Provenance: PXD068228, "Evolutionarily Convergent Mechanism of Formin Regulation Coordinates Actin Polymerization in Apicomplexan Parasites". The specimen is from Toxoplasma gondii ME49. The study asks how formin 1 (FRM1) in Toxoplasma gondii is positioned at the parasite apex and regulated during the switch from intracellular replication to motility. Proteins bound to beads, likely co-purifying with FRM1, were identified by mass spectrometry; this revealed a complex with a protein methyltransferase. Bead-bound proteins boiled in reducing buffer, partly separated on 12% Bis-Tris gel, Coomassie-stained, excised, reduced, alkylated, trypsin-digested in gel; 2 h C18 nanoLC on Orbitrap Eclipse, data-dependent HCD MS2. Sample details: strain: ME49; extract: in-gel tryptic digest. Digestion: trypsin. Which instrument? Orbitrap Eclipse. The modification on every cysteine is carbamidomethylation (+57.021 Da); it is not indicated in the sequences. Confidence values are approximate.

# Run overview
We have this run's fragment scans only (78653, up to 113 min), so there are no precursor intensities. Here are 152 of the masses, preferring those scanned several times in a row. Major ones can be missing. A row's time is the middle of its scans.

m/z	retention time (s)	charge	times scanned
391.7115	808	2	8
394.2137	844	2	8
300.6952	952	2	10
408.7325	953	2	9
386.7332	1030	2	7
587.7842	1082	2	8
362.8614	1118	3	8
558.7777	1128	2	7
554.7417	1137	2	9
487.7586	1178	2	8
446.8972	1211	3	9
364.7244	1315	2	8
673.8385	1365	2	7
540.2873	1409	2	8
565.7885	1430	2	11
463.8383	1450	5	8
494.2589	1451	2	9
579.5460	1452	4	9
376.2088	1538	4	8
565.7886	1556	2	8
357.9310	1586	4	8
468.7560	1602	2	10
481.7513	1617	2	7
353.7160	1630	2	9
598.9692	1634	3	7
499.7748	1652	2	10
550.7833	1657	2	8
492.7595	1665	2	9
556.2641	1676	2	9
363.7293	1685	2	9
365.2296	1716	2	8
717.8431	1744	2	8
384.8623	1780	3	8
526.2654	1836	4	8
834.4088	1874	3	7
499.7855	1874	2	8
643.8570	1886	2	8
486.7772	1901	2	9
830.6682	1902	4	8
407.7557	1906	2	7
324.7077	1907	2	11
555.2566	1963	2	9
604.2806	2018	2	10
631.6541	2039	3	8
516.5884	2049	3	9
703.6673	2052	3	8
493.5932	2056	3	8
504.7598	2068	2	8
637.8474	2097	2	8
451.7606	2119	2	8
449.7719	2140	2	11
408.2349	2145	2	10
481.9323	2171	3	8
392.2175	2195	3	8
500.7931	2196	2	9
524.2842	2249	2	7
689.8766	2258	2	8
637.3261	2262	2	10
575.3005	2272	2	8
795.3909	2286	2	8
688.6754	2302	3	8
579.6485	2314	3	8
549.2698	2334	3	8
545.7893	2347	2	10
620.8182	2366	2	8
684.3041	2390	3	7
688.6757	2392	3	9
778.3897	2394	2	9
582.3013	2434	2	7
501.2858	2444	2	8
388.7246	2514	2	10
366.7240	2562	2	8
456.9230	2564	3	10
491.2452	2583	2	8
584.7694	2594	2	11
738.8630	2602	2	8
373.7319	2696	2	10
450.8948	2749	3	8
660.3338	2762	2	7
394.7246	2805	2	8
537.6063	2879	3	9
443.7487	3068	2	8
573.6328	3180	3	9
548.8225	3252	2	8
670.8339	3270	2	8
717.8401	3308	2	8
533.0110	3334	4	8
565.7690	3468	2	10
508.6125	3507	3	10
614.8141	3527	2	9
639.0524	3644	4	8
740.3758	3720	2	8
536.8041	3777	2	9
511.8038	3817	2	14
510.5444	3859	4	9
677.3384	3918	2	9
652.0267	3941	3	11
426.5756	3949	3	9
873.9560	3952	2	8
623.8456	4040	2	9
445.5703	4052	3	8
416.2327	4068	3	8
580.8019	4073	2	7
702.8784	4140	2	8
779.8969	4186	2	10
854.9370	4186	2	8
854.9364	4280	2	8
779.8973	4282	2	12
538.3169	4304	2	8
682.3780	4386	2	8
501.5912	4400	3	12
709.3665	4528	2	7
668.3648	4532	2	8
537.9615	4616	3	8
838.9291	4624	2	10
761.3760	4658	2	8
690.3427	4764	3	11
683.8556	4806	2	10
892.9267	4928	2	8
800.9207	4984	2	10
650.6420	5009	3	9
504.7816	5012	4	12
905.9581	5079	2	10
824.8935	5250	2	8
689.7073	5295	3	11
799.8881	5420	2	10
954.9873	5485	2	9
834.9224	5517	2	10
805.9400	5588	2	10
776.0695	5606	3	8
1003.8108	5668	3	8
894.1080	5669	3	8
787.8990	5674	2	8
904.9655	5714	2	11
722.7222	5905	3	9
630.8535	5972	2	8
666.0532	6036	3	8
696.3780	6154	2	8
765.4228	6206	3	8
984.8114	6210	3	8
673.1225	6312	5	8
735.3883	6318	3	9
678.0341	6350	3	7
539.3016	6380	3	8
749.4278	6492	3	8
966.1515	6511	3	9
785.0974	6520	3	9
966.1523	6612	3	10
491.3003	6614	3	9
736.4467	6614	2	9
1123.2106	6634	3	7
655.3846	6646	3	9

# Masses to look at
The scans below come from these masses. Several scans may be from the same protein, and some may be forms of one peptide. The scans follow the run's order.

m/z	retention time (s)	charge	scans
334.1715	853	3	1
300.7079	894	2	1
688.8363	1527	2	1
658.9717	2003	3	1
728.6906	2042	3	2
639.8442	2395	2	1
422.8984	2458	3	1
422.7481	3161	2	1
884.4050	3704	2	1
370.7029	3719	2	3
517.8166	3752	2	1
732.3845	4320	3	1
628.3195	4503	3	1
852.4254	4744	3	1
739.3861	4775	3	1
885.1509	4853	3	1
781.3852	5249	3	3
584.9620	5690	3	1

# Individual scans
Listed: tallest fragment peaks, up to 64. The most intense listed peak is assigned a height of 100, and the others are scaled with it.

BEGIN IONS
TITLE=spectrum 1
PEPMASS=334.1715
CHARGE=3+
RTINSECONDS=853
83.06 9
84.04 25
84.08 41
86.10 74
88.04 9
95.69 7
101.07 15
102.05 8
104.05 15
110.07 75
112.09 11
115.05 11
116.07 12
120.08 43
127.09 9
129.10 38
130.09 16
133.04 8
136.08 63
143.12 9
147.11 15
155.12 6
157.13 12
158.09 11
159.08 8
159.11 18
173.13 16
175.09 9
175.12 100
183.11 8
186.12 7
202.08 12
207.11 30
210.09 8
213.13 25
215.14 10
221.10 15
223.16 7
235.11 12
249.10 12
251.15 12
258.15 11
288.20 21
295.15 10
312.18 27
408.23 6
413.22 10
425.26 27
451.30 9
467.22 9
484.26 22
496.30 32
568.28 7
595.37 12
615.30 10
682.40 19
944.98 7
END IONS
First choice: TGCSVALHR, 99%
Protein: 26S proteasome regulatory subunit 6b, putative (TGME49_229950, A0A125YVJ7)
Fragment matches: 86.10 [imm L/I], 110.07 [imm H], 112.09 [imm R-NH3], 133.04 [imm C(cam)], 158.09 [y1-NH3], 159.08 [b2], 175.12 [y1], 213.13 [y3++], 258.15 [SVA internal], 295.15 [y2-NH3], 312.18 [y2], 408.23 [y3-NH3], 425.26 [y3], 496.30 [y4], 595.37 [y5], 682.40 [y6]

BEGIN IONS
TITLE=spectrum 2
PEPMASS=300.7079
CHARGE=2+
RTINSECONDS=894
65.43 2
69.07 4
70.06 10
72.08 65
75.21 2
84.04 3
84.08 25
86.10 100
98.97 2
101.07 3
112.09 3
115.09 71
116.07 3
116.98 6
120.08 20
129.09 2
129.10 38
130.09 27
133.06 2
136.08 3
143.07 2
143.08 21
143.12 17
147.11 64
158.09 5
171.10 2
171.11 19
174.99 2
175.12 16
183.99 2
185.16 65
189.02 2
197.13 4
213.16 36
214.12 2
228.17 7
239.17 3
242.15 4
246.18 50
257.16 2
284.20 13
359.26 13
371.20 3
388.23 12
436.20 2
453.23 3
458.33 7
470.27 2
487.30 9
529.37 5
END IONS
First choice: unidentified

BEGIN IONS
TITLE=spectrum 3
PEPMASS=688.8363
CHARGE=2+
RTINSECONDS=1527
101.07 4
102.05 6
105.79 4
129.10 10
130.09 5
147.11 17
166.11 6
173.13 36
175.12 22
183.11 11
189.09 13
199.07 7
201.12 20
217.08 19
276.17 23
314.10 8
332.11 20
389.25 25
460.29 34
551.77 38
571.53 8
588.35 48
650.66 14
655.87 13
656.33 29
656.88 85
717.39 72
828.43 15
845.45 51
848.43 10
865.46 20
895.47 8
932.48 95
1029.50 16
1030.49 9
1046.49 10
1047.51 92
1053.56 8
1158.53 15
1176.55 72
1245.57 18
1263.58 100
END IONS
First choice: ISEDSQEQALTR, 99%
Protein: Uncharacterized protein (TGME49_255300, S8F6K4)
Fragment matches: 101.07 [imm Q], 102.05 [imm E], 173.13 [a2], 175.12 [y1], 183.11 [b2-H2O], 189.09 [SE-CO internal], 199.07 [SE-H2O internal], 201.12 [b2], 217.08 [SE internal], 276.17 [y2], 314.10 [SED-H2O internal], 332.11 [SED internal], 389.25 [y3], 460.29 [y4], 588.35 [y5], 717.39 [y6], 828.43 [y7-NH3], 845.45 [y7], 932.48 [y8], 1029.50 [y9-H2O], 1030.49 [y9-NH3], 1047.51 [y9], 1176.55 [y10], 1245.57 [y11-H2O], 1263.58 [y11]

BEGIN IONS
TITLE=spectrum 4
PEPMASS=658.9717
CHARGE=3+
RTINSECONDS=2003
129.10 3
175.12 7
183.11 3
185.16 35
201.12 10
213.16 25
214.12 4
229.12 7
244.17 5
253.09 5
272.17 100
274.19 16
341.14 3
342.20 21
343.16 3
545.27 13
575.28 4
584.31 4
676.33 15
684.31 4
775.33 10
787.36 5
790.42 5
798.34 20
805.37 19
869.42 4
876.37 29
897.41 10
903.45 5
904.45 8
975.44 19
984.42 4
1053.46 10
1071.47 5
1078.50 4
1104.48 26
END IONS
First choice: RPADEDGGVSSVETADDVR, 99%
Protein: Uncharacterized protein (TGME49_255300, S8F6K4)
Fragment matches: 175.12 [y1], 214.12 [GGV internal], 274.19 [y2], 575.28 [y5], 676.33 [y6], 787.36 [y7-H2O], 798.34 [b8], 805.37 [y7], 869.42 [a9], 897.41 [b9], 1053.46 [b11-H2O], 1071.47 [b11], 1078.50 [y10]
Probable co-eluting peptide: LVEVTDDGTDPR (2+), giving 213.16 [b2], 272.17 [y2], 342.20 [b3], 545.27 [y5], 775.33 [y7], 876.37 [y8], 975.44 [y9], 1104.48 [y10]

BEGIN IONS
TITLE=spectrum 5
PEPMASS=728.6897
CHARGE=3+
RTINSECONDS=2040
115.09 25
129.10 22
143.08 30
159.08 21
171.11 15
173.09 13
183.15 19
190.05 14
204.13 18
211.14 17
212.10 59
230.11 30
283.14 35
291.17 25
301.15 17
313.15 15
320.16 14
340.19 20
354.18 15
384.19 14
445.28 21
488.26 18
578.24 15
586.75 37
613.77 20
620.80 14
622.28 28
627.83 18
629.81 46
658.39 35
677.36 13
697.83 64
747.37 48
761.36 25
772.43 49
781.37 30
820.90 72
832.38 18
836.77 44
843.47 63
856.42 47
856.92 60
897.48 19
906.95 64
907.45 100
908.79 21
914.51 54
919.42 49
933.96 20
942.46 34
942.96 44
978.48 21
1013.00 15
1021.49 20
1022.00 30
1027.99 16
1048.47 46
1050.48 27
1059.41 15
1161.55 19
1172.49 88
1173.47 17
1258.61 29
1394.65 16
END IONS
First choice: AASAATAFVSTRPGDSGSGTTSGK, 99%
Protein: Uncharacterized protein (TGME49_255300, S8F6K4)
Fragment matches: 115.09 [a2], 129.10 [y1-H2O], 143.08 [b2], 204.13 [y2], 212.10 [b3-H2O], 230.11 [b3], 283.14 [b4-H2O], 291.17 [y3], 301.15 [b4], 320.16 [TAF internal], 354.18 [b5-H2O], 697.83 [y15++], 747.37 [y16++], 781.37 [y9], 820.90 [y17++], 856.42 [y18++], 856.92 [y18++ M+1], 906.95 [y19++], 907.45 [y19++ M+1], 933.96 [y20-NH3++], 942.46 [y20++], 942.96 [y20++ M+1], 978.48 [b11], 1021.49 [y22++], 1050.48 [y12], 1394.65 [y15]

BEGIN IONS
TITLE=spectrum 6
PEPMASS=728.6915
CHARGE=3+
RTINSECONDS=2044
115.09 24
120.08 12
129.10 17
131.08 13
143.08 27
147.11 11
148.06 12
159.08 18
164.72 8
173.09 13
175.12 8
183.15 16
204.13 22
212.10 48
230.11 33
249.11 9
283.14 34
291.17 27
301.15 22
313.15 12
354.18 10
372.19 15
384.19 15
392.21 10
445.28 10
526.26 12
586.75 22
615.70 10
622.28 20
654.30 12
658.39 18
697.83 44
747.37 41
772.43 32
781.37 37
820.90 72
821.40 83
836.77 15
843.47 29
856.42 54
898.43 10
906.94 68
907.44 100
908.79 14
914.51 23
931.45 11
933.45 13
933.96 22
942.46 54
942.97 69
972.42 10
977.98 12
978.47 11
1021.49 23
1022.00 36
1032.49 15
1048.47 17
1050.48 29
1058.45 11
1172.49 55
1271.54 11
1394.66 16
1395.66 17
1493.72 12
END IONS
Same precursor as scan 5 and at about the same time. The peaks in common include that scan's y15, y15++, y16++, y17++, y18++, y19++, y20++ and y22++.
First choice: AASAATAFVSTRPGDSGSGTTSGK, 99%
Protein: Uncharacterized protein (TGME49_255300, S8F6K4)
Fragment matches: 115.09 [a2], 120.08 [imm F], 129.10 [y1-H2O], 131.08 [AS-CO internal], 143.08 [b2], 147.11 [y1], 159.08 [AS internal], 173.09 [AT internal], 204.13 [y2], 212.10 [b3-H2O], 230.11 [b3], 283.14 [b4-H2O], 291.17 [y3], 301.15 [b4], 354.18 [b5-H2O], 372.19 [b5], 392.21 [y4], 526.26 [b7-H2O], 697.83 [y15++], 747.37 [y16++], 781.37 [y9], 820.90 [y17++], 821.40 [y17++ M+1], 856.42 [y18++], 898.43 [y19-NH3++], 906.94 [y19++], 907.44 [y19++ M+1], 933.45 [y20-H2O++], 933.96 [y20-NH3++], 942.46 [y20++], 942.97 [y20++ M+1], 977.98 [y21++], 1021.49 [y22++], 1050.48 [y12], 1394.66 [y15], 1395.66 [y15 M+1], 1493.72 [y16]

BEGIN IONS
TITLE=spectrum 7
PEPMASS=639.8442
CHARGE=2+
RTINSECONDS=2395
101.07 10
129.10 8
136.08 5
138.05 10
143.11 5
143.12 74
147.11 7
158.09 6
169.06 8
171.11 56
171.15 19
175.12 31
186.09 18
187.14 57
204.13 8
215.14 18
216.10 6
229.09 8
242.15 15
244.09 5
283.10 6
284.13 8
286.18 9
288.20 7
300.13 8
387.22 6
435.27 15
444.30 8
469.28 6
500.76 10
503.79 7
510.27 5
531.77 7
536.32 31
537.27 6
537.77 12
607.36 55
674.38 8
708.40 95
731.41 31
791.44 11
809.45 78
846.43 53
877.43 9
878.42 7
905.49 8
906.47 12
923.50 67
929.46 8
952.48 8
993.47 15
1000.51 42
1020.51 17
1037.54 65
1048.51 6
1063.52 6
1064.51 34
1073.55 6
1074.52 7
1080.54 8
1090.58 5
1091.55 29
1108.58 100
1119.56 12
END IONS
First choice: AVANNTTATFIR, 99%
Protein: 26S proteasome regulatory subunit 6b, putative (TGME49_229950, A0A125YVJ7)
Fragment matches: 143.12 [a2], 158.09 [y1-NH3], 171.11 [b2], 175.12 [y1], 186.09 [AN internal], 216.10 [NT internal], 229.09 [NN internal], 242.15 [b3], 288.20 [y2], 300.13 [ANN internal], 435.27 [y3], 510.27 [y9-H2O++], 536.32 [y4], 607.36 [y5], 708.40 [y6], 791.44 [y7-H2O], 809.45 [y7], 905.49 [y8-H2O], 906.47 [y8-NH3], 923.50 [y8], 1020.51 [y9-NH3], 1037.54 [y9], 1091.55 [y10-NH3], 1108.58 [y10]

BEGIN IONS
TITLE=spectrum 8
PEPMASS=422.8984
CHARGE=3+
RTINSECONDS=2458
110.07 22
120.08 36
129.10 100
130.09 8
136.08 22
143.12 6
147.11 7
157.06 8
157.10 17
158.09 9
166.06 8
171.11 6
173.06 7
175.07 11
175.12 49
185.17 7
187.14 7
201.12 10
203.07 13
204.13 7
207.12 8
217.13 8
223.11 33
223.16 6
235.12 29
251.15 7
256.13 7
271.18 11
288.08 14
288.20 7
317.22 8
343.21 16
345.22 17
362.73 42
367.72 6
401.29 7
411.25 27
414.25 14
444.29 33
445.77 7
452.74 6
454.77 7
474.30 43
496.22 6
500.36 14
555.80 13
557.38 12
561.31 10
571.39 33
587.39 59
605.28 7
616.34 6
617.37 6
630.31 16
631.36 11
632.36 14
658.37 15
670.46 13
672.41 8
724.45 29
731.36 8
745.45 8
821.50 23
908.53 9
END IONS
First choice: GVSDSPHLSVLR, 99%
Protein: Uncharacterized protein (TGME49_255300, S8F6K4)
Fragment matches: 110.07 [imm H], 129.10 [a2], 157.10 [b2], 158.09 [y1-NH3], 175.12 [y1], 201.12 [LS internal], 203.07 [SD internal], 207.12 [PH-CO internal], 223.16 [HL-CO internal], 235.12 [PH internal], 251.15 [HL internal], 271.18 [y2-NH3], 288.20 [y2], 362.73 [y6++], 411.25 [y7++], 445.77 [y8-H2O++], 454.77 [y8++], 474.30 [y4], 555.80 [y10++], 587.39 [y5], 724.45 [y6], 821.50 [y7], 908.53 [y8]
Probable co-eluting peptide: SSVAVILR (2+), giving 175.07 [b2], 401.29 [y3], 500.36 [y4], 571.39 [y5], 670.46 [y6]

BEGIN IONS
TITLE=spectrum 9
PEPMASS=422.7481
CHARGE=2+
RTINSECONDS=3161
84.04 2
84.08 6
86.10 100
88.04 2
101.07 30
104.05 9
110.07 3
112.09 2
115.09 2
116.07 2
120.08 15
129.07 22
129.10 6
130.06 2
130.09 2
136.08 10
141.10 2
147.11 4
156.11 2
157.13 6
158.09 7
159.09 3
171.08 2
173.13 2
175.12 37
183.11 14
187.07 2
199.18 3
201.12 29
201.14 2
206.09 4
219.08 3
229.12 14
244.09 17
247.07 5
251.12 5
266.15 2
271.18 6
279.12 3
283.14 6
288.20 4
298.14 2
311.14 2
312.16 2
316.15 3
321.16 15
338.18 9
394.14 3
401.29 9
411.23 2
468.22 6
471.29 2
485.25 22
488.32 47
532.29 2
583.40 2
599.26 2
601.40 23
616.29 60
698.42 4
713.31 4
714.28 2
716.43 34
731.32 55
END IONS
First choice: GADLSLLR, 99%
Protein: Uncharacterized protein (TGME49_255300, S8F6K4)
Fragment matches: 86.10 [imm L/I], 88.04 [imm D], 101.07 [a2], 112.09 [imm R-NH3], 129.07 [b2], 158.09 [y1-NH3], 173.13 [LS-CO internal], 175.12 [y1], 183.11 [LS-H2O internal], 187.07 [AD internal], 201.12 [LS internal], 229.12 [DL internal], 244.09 [b3], 271.18 [y2-NH3], 288.20 [y2], 298.14 [DLS-H2O internal], 316.15 [DLS internal], 401.29 [y3], 471.29 [y4-NH3], 488.32 [y4], 583.40 [y5-H2O], 601.40 [y5], 698.42 [y6-H2O], 716.43 [y6]

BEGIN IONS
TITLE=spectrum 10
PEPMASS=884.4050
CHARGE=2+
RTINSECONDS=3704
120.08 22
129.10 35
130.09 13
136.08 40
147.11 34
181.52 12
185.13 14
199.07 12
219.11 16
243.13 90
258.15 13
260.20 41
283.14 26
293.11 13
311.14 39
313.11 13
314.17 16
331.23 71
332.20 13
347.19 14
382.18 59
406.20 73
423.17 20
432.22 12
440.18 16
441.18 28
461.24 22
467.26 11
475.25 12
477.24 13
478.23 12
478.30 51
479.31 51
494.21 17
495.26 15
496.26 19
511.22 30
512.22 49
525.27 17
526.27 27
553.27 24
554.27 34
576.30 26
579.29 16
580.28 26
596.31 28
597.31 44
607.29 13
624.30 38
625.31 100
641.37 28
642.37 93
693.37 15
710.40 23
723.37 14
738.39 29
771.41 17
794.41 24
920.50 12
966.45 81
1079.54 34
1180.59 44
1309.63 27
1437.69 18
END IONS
First choice: GGSEGAETLGDAFTQAEK, 99%
Protein: Uncharacterized protein (TGME49_255300, S8F6K4)
Fragment matches: 120.08 [imm F], 129.10 [y1-H2O], 130.09 [y1-NH3], 147.11 [y1], 258.15 [y2-H2O], 313.11 [b4-H2O], 347.19 [y3], 475.25 [y4], 576.30 [y5], 723.37 [y6], 794.41 [y7], 966.45 [y9], 1079.54 [y10], 1180.59 [y11], 1309.63 [y12], 1437.69 [y14]

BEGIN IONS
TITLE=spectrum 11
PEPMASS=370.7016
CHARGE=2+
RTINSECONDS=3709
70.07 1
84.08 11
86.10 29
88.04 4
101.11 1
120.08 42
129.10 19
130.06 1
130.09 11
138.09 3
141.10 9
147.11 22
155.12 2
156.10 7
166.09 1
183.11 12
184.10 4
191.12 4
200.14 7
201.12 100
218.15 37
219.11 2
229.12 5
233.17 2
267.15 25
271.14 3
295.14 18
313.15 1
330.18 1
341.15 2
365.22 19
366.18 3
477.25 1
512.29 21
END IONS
First choice: none found

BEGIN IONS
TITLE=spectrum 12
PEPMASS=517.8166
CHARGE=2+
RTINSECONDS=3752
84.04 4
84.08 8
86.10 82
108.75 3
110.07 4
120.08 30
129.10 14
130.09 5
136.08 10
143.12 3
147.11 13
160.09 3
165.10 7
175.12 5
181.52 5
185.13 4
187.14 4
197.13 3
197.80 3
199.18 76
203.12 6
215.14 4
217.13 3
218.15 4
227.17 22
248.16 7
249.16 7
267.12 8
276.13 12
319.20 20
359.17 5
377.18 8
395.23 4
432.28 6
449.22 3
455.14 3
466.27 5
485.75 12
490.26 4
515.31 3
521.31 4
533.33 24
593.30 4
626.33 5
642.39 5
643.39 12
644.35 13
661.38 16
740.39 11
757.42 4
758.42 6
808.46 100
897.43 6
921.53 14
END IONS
First choice: LIFQTITAK, 99%
Protein: 26S proteasome regulatory subunit 6b, putative (TGME49_229950, A0A125YVJ7)
Fragment matches: 84.04 [imm Q-NH3], 84.08 [imm K-NH3], 86.10 [imm L/I], 120.08 [imm F], 129.10 [y1-H2O], 130.09 [y1-NH3], 147.11 [y1], 187.14 [TI-CO internal], 197.13 [TI-H2O internal], 199.18 [a2], 215.14 [TI internal], 218.15 [y2], 227.17 [b2], 276.13 [FQ internal], 319.20 [y3], 359.17 [FQT-H2O internal], 377.18 [FQT internal], 432.28 [y4], 490.26 [IFQT internal], 515.31 [y5-H2O], 533.33 [y5], 644.35 [y6-NH3], 661.38 [y6], 808.46 [y7], 921.53 [y8]

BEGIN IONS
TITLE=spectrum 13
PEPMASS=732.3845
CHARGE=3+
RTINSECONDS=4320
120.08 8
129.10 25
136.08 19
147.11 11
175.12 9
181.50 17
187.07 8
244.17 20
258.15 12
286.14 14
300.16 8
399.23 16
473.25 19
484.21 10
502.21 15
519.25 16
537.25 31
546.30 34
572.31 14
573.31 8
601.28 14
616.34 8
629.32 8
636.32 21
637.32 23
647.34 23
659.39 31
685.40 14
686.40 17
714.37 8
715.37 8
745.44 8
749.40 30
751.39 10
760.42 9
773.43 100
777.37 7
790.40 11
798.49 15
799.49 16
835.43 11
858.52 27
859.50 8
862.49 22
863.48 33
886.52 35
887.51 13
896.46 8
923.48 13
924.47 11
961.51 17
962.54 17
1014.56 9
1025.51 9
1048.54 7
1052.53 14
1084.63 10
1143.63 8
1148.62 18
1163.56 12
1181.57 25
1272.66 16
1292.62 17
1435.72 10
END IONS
First choice: RLEFLNIQEEYIKDEQK, 99%
Protein: 26S proteasome regulatory subunit 6b, putative (TGME49_229950, A0A125YVJ7)
Fragment matches: 120.08 [imm F], 129.10 [y1-H2O], 136.08 [imm Y], 147.11 [y1], 258.15 [y2-NH3], 502.21 [y4-NH3], 519.25 [y4], 546.30 [b4], 572.31 [b9++], 629.32 [y5-H2O], 647.34 [y5], 659.39 [b5], 745.44 [a6], 760.42 [y6], 773.43 [b6], 858.52 [a7], 886.52 [b7], 896.46 [b14++], 923.48 [y7], 1014.56 [b8], 1052.53 [y8], 1143.63 [b9], 1163.56 [y9-H2O], 1181.57 [y9], 1272.66 [b10], 1292.62 [y10-NH3], 1435.72 [b11]

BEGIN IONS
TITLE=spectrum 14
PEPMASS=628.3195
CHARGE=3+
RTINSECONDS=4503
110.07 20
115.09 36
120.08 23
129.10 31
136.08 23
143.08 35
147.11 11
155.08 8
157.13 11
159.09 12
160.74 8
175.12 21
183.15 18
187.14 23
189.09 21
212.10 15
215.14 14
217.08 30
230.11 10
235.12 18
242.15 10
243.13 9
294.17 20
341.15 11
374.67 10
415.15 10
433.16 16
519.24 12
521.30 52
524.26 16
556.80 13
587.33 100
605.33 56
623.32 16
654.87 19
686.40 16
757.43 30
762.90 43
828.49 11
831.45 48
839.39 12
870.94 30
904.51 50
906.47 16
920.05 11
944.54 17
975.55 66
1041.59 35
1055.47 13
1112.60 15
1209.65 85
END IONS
First choice: AASETDVPHAFAVPFPAR, 99%
Protein: Uncharacterized protein (TGME49_255300, S8F6K4)
Fragment matches: 110.07 [imm H], 115.09 [a2], 120.08 [imm F], 143.08 [b2], 175.12 [y1], 189.09 [SE-CO internal], 212.10 [b3-H2O], 217.08 [SE internal], 230.11 [b3], 235.12 [PH internal], 294.17 [y5++], 341.15 [b4-H2O], 433.16 [SETD internal], 524.26 [PHAFA internal], 556.80 [y10++], 587.33 [y5], 605.33 [y11++], 654.87 [y12++], 686.40 [y6], 757.43 [y7], 762.90 [y14++], 870.94 [y16++], 904.51 [y8], 906.47 [y17++], 975.55 [y9], 1112.60 [y10], 1209.65 [y11]

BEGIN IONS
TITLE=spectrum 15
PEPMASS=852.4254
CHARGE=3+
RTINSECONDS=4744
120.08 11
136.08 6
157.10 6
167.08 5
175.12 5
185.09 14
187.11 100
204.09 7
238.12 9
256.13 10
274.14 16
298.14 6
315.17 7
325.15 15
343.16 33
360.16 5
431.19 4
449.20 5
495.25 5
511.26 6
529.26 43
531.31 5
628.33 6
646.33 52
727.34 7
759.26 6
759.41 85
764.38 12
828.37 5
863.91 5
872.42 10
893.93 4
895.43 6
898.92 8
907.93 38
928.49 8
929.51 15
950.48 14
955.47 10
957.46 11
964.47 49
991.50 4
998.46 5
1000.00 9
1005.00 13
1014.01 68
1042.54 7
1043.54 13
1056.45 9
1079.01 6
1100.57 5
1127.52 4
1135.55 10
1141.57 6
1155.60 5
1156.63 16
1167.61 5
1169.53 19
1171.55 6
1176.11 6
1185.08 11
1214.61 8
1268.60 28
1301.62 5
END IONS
First choice: GRFGIDIPKDDSPESEALVPSASPA, 99%
Protein: Transmembrane protein (TGME49_218270, A0A125YIV8)
Fragment matches: 120.08 [imm F], 157.10 [SP-CO internal], 167.08 [SP-H2O internal], 185.09 [SP internal], 187.11 [y2], 256.13 [y3-H2O], 274.14 [y3], 343.16 [PSAS internal], 511.26 [y6-H2O], 529.26 [y6], 531.31 [b5], 628.33 [y7], 646.33 [b6], 759.41 [b7], 764.38 [b14++], 863.91 [b16-NH3++], 872.42 [b16++], 898.92 [y18++], 907.93 [b17++], 955.47 [y19++], 964.47 [b18++], 1005.00 [b19-H2O++], 1014.01 [b19++], 1141.57 [b22++], 1171.55 [y23++], 1185.08 [b23++], 1214.61 [b11]

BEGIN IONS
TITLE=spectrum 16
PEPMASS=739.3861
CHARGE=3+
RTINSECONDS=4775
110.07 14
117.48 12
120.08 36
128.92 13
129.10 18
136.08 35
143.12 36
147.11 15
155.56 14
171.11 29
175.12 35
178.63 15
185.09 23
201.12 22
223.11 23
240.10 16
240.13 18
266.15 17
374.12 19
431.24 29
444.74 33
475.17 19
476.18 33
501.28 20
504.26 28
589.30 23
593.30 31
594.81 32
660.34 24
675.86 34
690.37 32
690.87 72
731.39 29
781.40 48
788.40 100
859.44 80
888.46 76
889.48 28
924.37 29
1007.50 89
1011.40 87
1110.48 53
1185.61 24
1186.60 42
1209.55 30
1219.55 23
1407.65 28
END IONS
First choice: QQVQQYLIEGAVAGAASAGAQR, 90%
Protein: Uncharacterized protein (TGME49_255300, S8F6K4)
Fragment matches: 136.08 [imm Y], 175.12 [y1], 240.10 [b2-NH3], 431.24 [y4], 589.30 [y6], 660.34 [y7], 731.39 [y8], 788.40 [y9], 859.44 [y10], 888.46 [b7]

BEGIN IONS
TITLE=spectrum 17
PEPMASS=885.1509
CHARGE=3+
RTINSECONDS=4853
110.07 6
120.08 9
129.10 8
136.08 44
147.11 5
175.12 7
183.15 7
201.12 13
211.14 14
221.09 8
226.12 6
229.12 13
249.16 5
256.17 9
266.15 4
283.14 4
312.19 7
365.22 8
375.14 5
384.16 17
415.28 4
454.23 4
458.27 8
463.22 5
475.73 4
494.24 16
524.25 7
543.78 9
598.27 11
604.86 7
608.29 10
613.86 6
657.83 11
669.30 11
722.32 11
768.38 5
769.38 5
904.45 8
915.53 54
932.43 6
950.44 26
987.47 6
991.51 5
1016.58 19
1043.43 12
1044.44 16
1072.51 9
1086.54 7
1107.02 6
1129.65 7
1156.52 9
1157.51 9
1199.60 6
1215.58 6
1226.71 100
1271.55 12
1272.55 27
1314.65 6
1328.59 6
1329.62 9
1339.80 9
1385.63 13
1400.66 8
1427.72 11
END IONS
First choice: VEPQGHTSNPPAVLPLTPTQTLSLR, 90%
Protein: Uncharacterized protein (TGME49_255300, S8F6K4)
Fragment matches: 110.07 [imm H], 175.12 [y1], 183.15 [LP-CO internal], 201.12 [a2], 211.14 [LP internal], 226.12 [PQ internal], 229.12 [b2], 266.15 [PPA internal], 283.14 [PQG internal], 312.19 [PLT internal], 365.22 [PPAV internal], 454.23 [b4], 458.27 [y8++], 475.73 [b9++], 524.25 [b10++], 604.86 [y11-H2O++], 608.29 [b12++], 613.86 [y11++], 657.83 [b13++], 915.53 [y8], 932.43 [b9-H2O], 950.44 [b9], 1016.58 [y9], 1129.65 [y10], 1215.58 [b12], 1226.71 [y11], 1314.65 [b13], 1339.80 [y12], 1427.72 [b14]
Probable co-eluting peptide: YGYLDLCDVACYQK (2+), giving 147.11 [y1], 221.09 [b2], 384.16 [b3], 598.27 [y4], 669.30 [y5], 1043.43 [y8], 1156.52 [y9], 1271.55 [y10]

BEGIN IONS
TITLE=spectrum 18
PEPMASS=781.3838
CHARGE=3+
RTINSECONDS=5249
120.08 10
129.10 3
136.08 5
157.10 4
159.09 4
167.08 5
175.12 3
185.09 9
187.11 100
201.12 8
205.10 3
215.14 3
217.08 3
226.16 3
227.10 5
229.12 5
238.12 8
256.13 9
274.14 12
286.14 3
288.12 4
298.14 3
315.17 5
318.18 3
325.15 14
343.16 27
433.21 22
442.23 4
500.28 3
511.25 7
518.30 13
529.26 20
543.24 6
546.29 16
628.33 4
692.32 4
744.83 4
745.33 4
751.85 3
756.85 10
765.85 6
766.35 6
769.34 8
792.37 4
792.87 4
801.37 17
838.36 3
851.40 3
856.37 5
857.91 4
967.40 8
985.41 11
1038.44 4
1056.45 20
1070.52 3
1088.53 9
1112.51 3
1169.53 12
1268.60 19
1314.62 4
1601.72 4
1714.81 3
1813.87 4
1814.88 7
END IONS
Relative to scan 15, this peptide measures about 213.12 Da lighter. Shared peaks include that scan's y2, y3, y6 and y7. Shifted by that mass, divided by the ion's charge: that scan's b5 to 318.18 (b3 here), b6 to 433.21 (b4 here), b7 to 546.29 (b5 here), b16++ to 765.85 (b14++ here), b17++ to 801.37 (b15++ here).
First choice: FGIDIPKDDSPESEALVPSASPA, 99%
Protein: Transmembrane protein (TGME49_218270, A0A125YIV8)
Fragment matches: 120.08 [imm F], 157.10 [SP-CO internal], 167.08 [SP-H2O internal], 185.09 [SP internal], 187.11 [y2], 201.12 [ID-CO internal], 205.10 [b2], 217.08 [ES internal], 226.16 [PK internal], 227.10 [PE internal], 229.12 [ID internal], 256.13 [y3-H2O], 274.14 [y3], 286.14 [GID internal], 288.12 [SEA internal], 318.18 [b3], 343.16 [PSAS internal], 433.21 [b4], 511.25 [y6-H2O], 518.30 [a5], 529.26 [y6], 543.24 [PKDDS internal], 546.29 [b5], 628.33 [y7], 692.32 [b13-H2O++], 756.85 [b14-H2O++], 765.85 [b14++], 766.35 [b14++ M+1], 792.37 [b15-H2O++], 792.87 [b15-H2O++ M+1], 801.37 [b15++], 857.91 [b16++], 1070.52 [b10-H2O], 1088.53 [b10], 1314.62 [b12], 1601.72 [b15], 1714.81 [b16]

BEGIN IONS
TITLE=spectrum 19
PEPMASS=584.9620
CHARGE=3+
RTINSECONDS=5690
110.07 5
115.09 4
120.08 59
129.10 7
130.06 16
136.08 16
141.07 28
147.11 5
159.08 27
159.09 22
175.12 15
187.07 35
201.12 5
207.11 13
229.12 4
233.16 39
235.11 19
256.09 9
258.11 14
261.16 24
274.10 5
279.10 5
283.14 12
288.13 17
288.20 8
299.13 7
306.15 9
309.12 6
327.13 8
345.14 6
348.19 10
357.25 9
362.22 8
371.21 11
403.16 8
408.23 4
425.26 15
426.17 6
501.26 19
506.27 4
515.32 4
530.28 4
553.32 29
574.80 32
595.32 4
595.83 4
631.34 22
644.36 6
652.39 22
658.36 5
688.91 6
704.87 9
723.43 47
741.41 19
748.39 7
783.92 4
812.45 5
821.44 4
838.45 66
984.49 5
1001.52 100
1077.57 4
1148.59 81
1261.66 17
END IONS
First choice: ADASFLFYDAVQHLR, 99%
Protein: Uncharacterized protein (TGME49_255300, S8F6K4)
Fragment matches: 110.07 [imm H], 120.08 [imm F], 136.08 [imm Y], 159.08 [a2], 175.12 [y1], 187.07 [b2], 207.11 [SF-CO internal], 233.16 [FL-CO internal], 235.11 [SF internal], 256.09 [DAS-H2O internal], 258.11 [b3], 261.16 [FL internal], 274.10 [DAS internal], 279.10 [YD internal], 288.13 [ASF-H2O internal], 288.20 [y2], 306.15 [ASF internal], 327.13 [b4-H2O], 345.14 [b4], 348.19 [SFL internal], 362.22 [y6++], 408.23 [y3-NH3], 425.26 [y3], 426.17 [FYD internal], 501.26 [y8++], 553.32 [y4], 574.80 [y9++], 631.34 [y10++], 652.39 [y5], 704.87 [y11++], 723.43 [y6], 748.39 [y12++], 838.45 [y7], 984.49 [y8-NH3], 1001.52 [y8], 1148.59 [y9], 1261.66 [y10]

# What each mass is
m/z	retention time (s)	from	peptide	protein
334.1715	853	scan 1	TGCSVALHR	26S proteasome regulatory subunit 6b, putative (A0A125YVJ7)
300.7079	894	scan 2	not assigned	-
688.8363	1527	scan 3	ISEDSQEQALTR	Uncharacterized protein (S8F6K4)
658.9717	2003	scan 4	RPADEDGGVSSVETADDVR	Uncharacterized protein (S8F6K4)
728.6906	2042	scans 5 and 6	AASAATAFVSTRPGDSGSGTTSGK	Uncharacterized protein (S8F6K4)
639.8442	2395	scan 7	AVANNTTATFIR	26S proteasome regulatory subunit 6b, putative (A0A125YVJ7)
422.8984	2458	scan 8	GVSDSPHLSVLR	Uncharacterized protein (S8F6K4)
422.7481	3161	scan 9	GADLSLLR	Uncharacterized protein (S8F6K4)
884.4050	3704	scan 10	GGSEGAETLGDAFTQAEK	Uncharacterized protein (S8F6K4)
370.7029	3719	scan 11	not assigned	-
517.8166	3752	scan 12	LIFQTITAK	26S proteasome regulatory subunit 6b, putative (A0A125YVJ7)
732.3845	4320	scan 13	RLEFLNIQEEYIKDEQK	26S proteasome regulatory subunit 6b, putative (A0A125YVJ7)
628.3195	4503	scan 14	AASETDVPHAFAVPFPAR	Uncharacterized protein (S8F6K4)
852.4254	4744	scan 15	GRFGIDIPKDDSPESEALVPSASPA	Transmembrane protein (A0A125YIV8)
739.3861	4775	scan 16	QQVQQYLIEGAVAGAASAGAQR	Uncharacterized protein (S8F6K4)
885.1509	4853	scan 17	VEPQGHTSNPPAVLPLTPTQTLSLR	Uncharacterized protein (S8F6K4)
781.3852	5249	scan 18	FGIDIPKDDSPESEALVPSASPA	Transmembrane protein (A0A125YIV8)
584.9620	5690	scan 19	ADASFLFYDAVQHLR	Uncharacterized protein (S8F6K4)

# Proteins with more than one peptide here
- Scans 1, 7, 12 and 13: 4 peptides of 26S proteasome regulatory subunit 6b, putative (TGME49_229950, A0A125YVJ7). These scans cover residues 40-56, 116-124, 208-219 and 333-341 of its 409 residues.
- Scans 3, 4, 5, 6, 8, 9, 10, 14, 16, 17 and 19: 10 peptides of Uncharacterized protein (TGME49_255300, S8F6K4). These scans cover residues 317-340, 358-379, 599-616, 949-960, 963-977, 1177-1188, 1686-1703, 1779-1803, 2114-2121 and 2158-2176 of its 2496 residues.
- Scans 15 and 18: 2 peptides of Transmembrane protein (TGME49_218270, A0A125YIV8). These scans cover residues 339-363 of its 363 residues.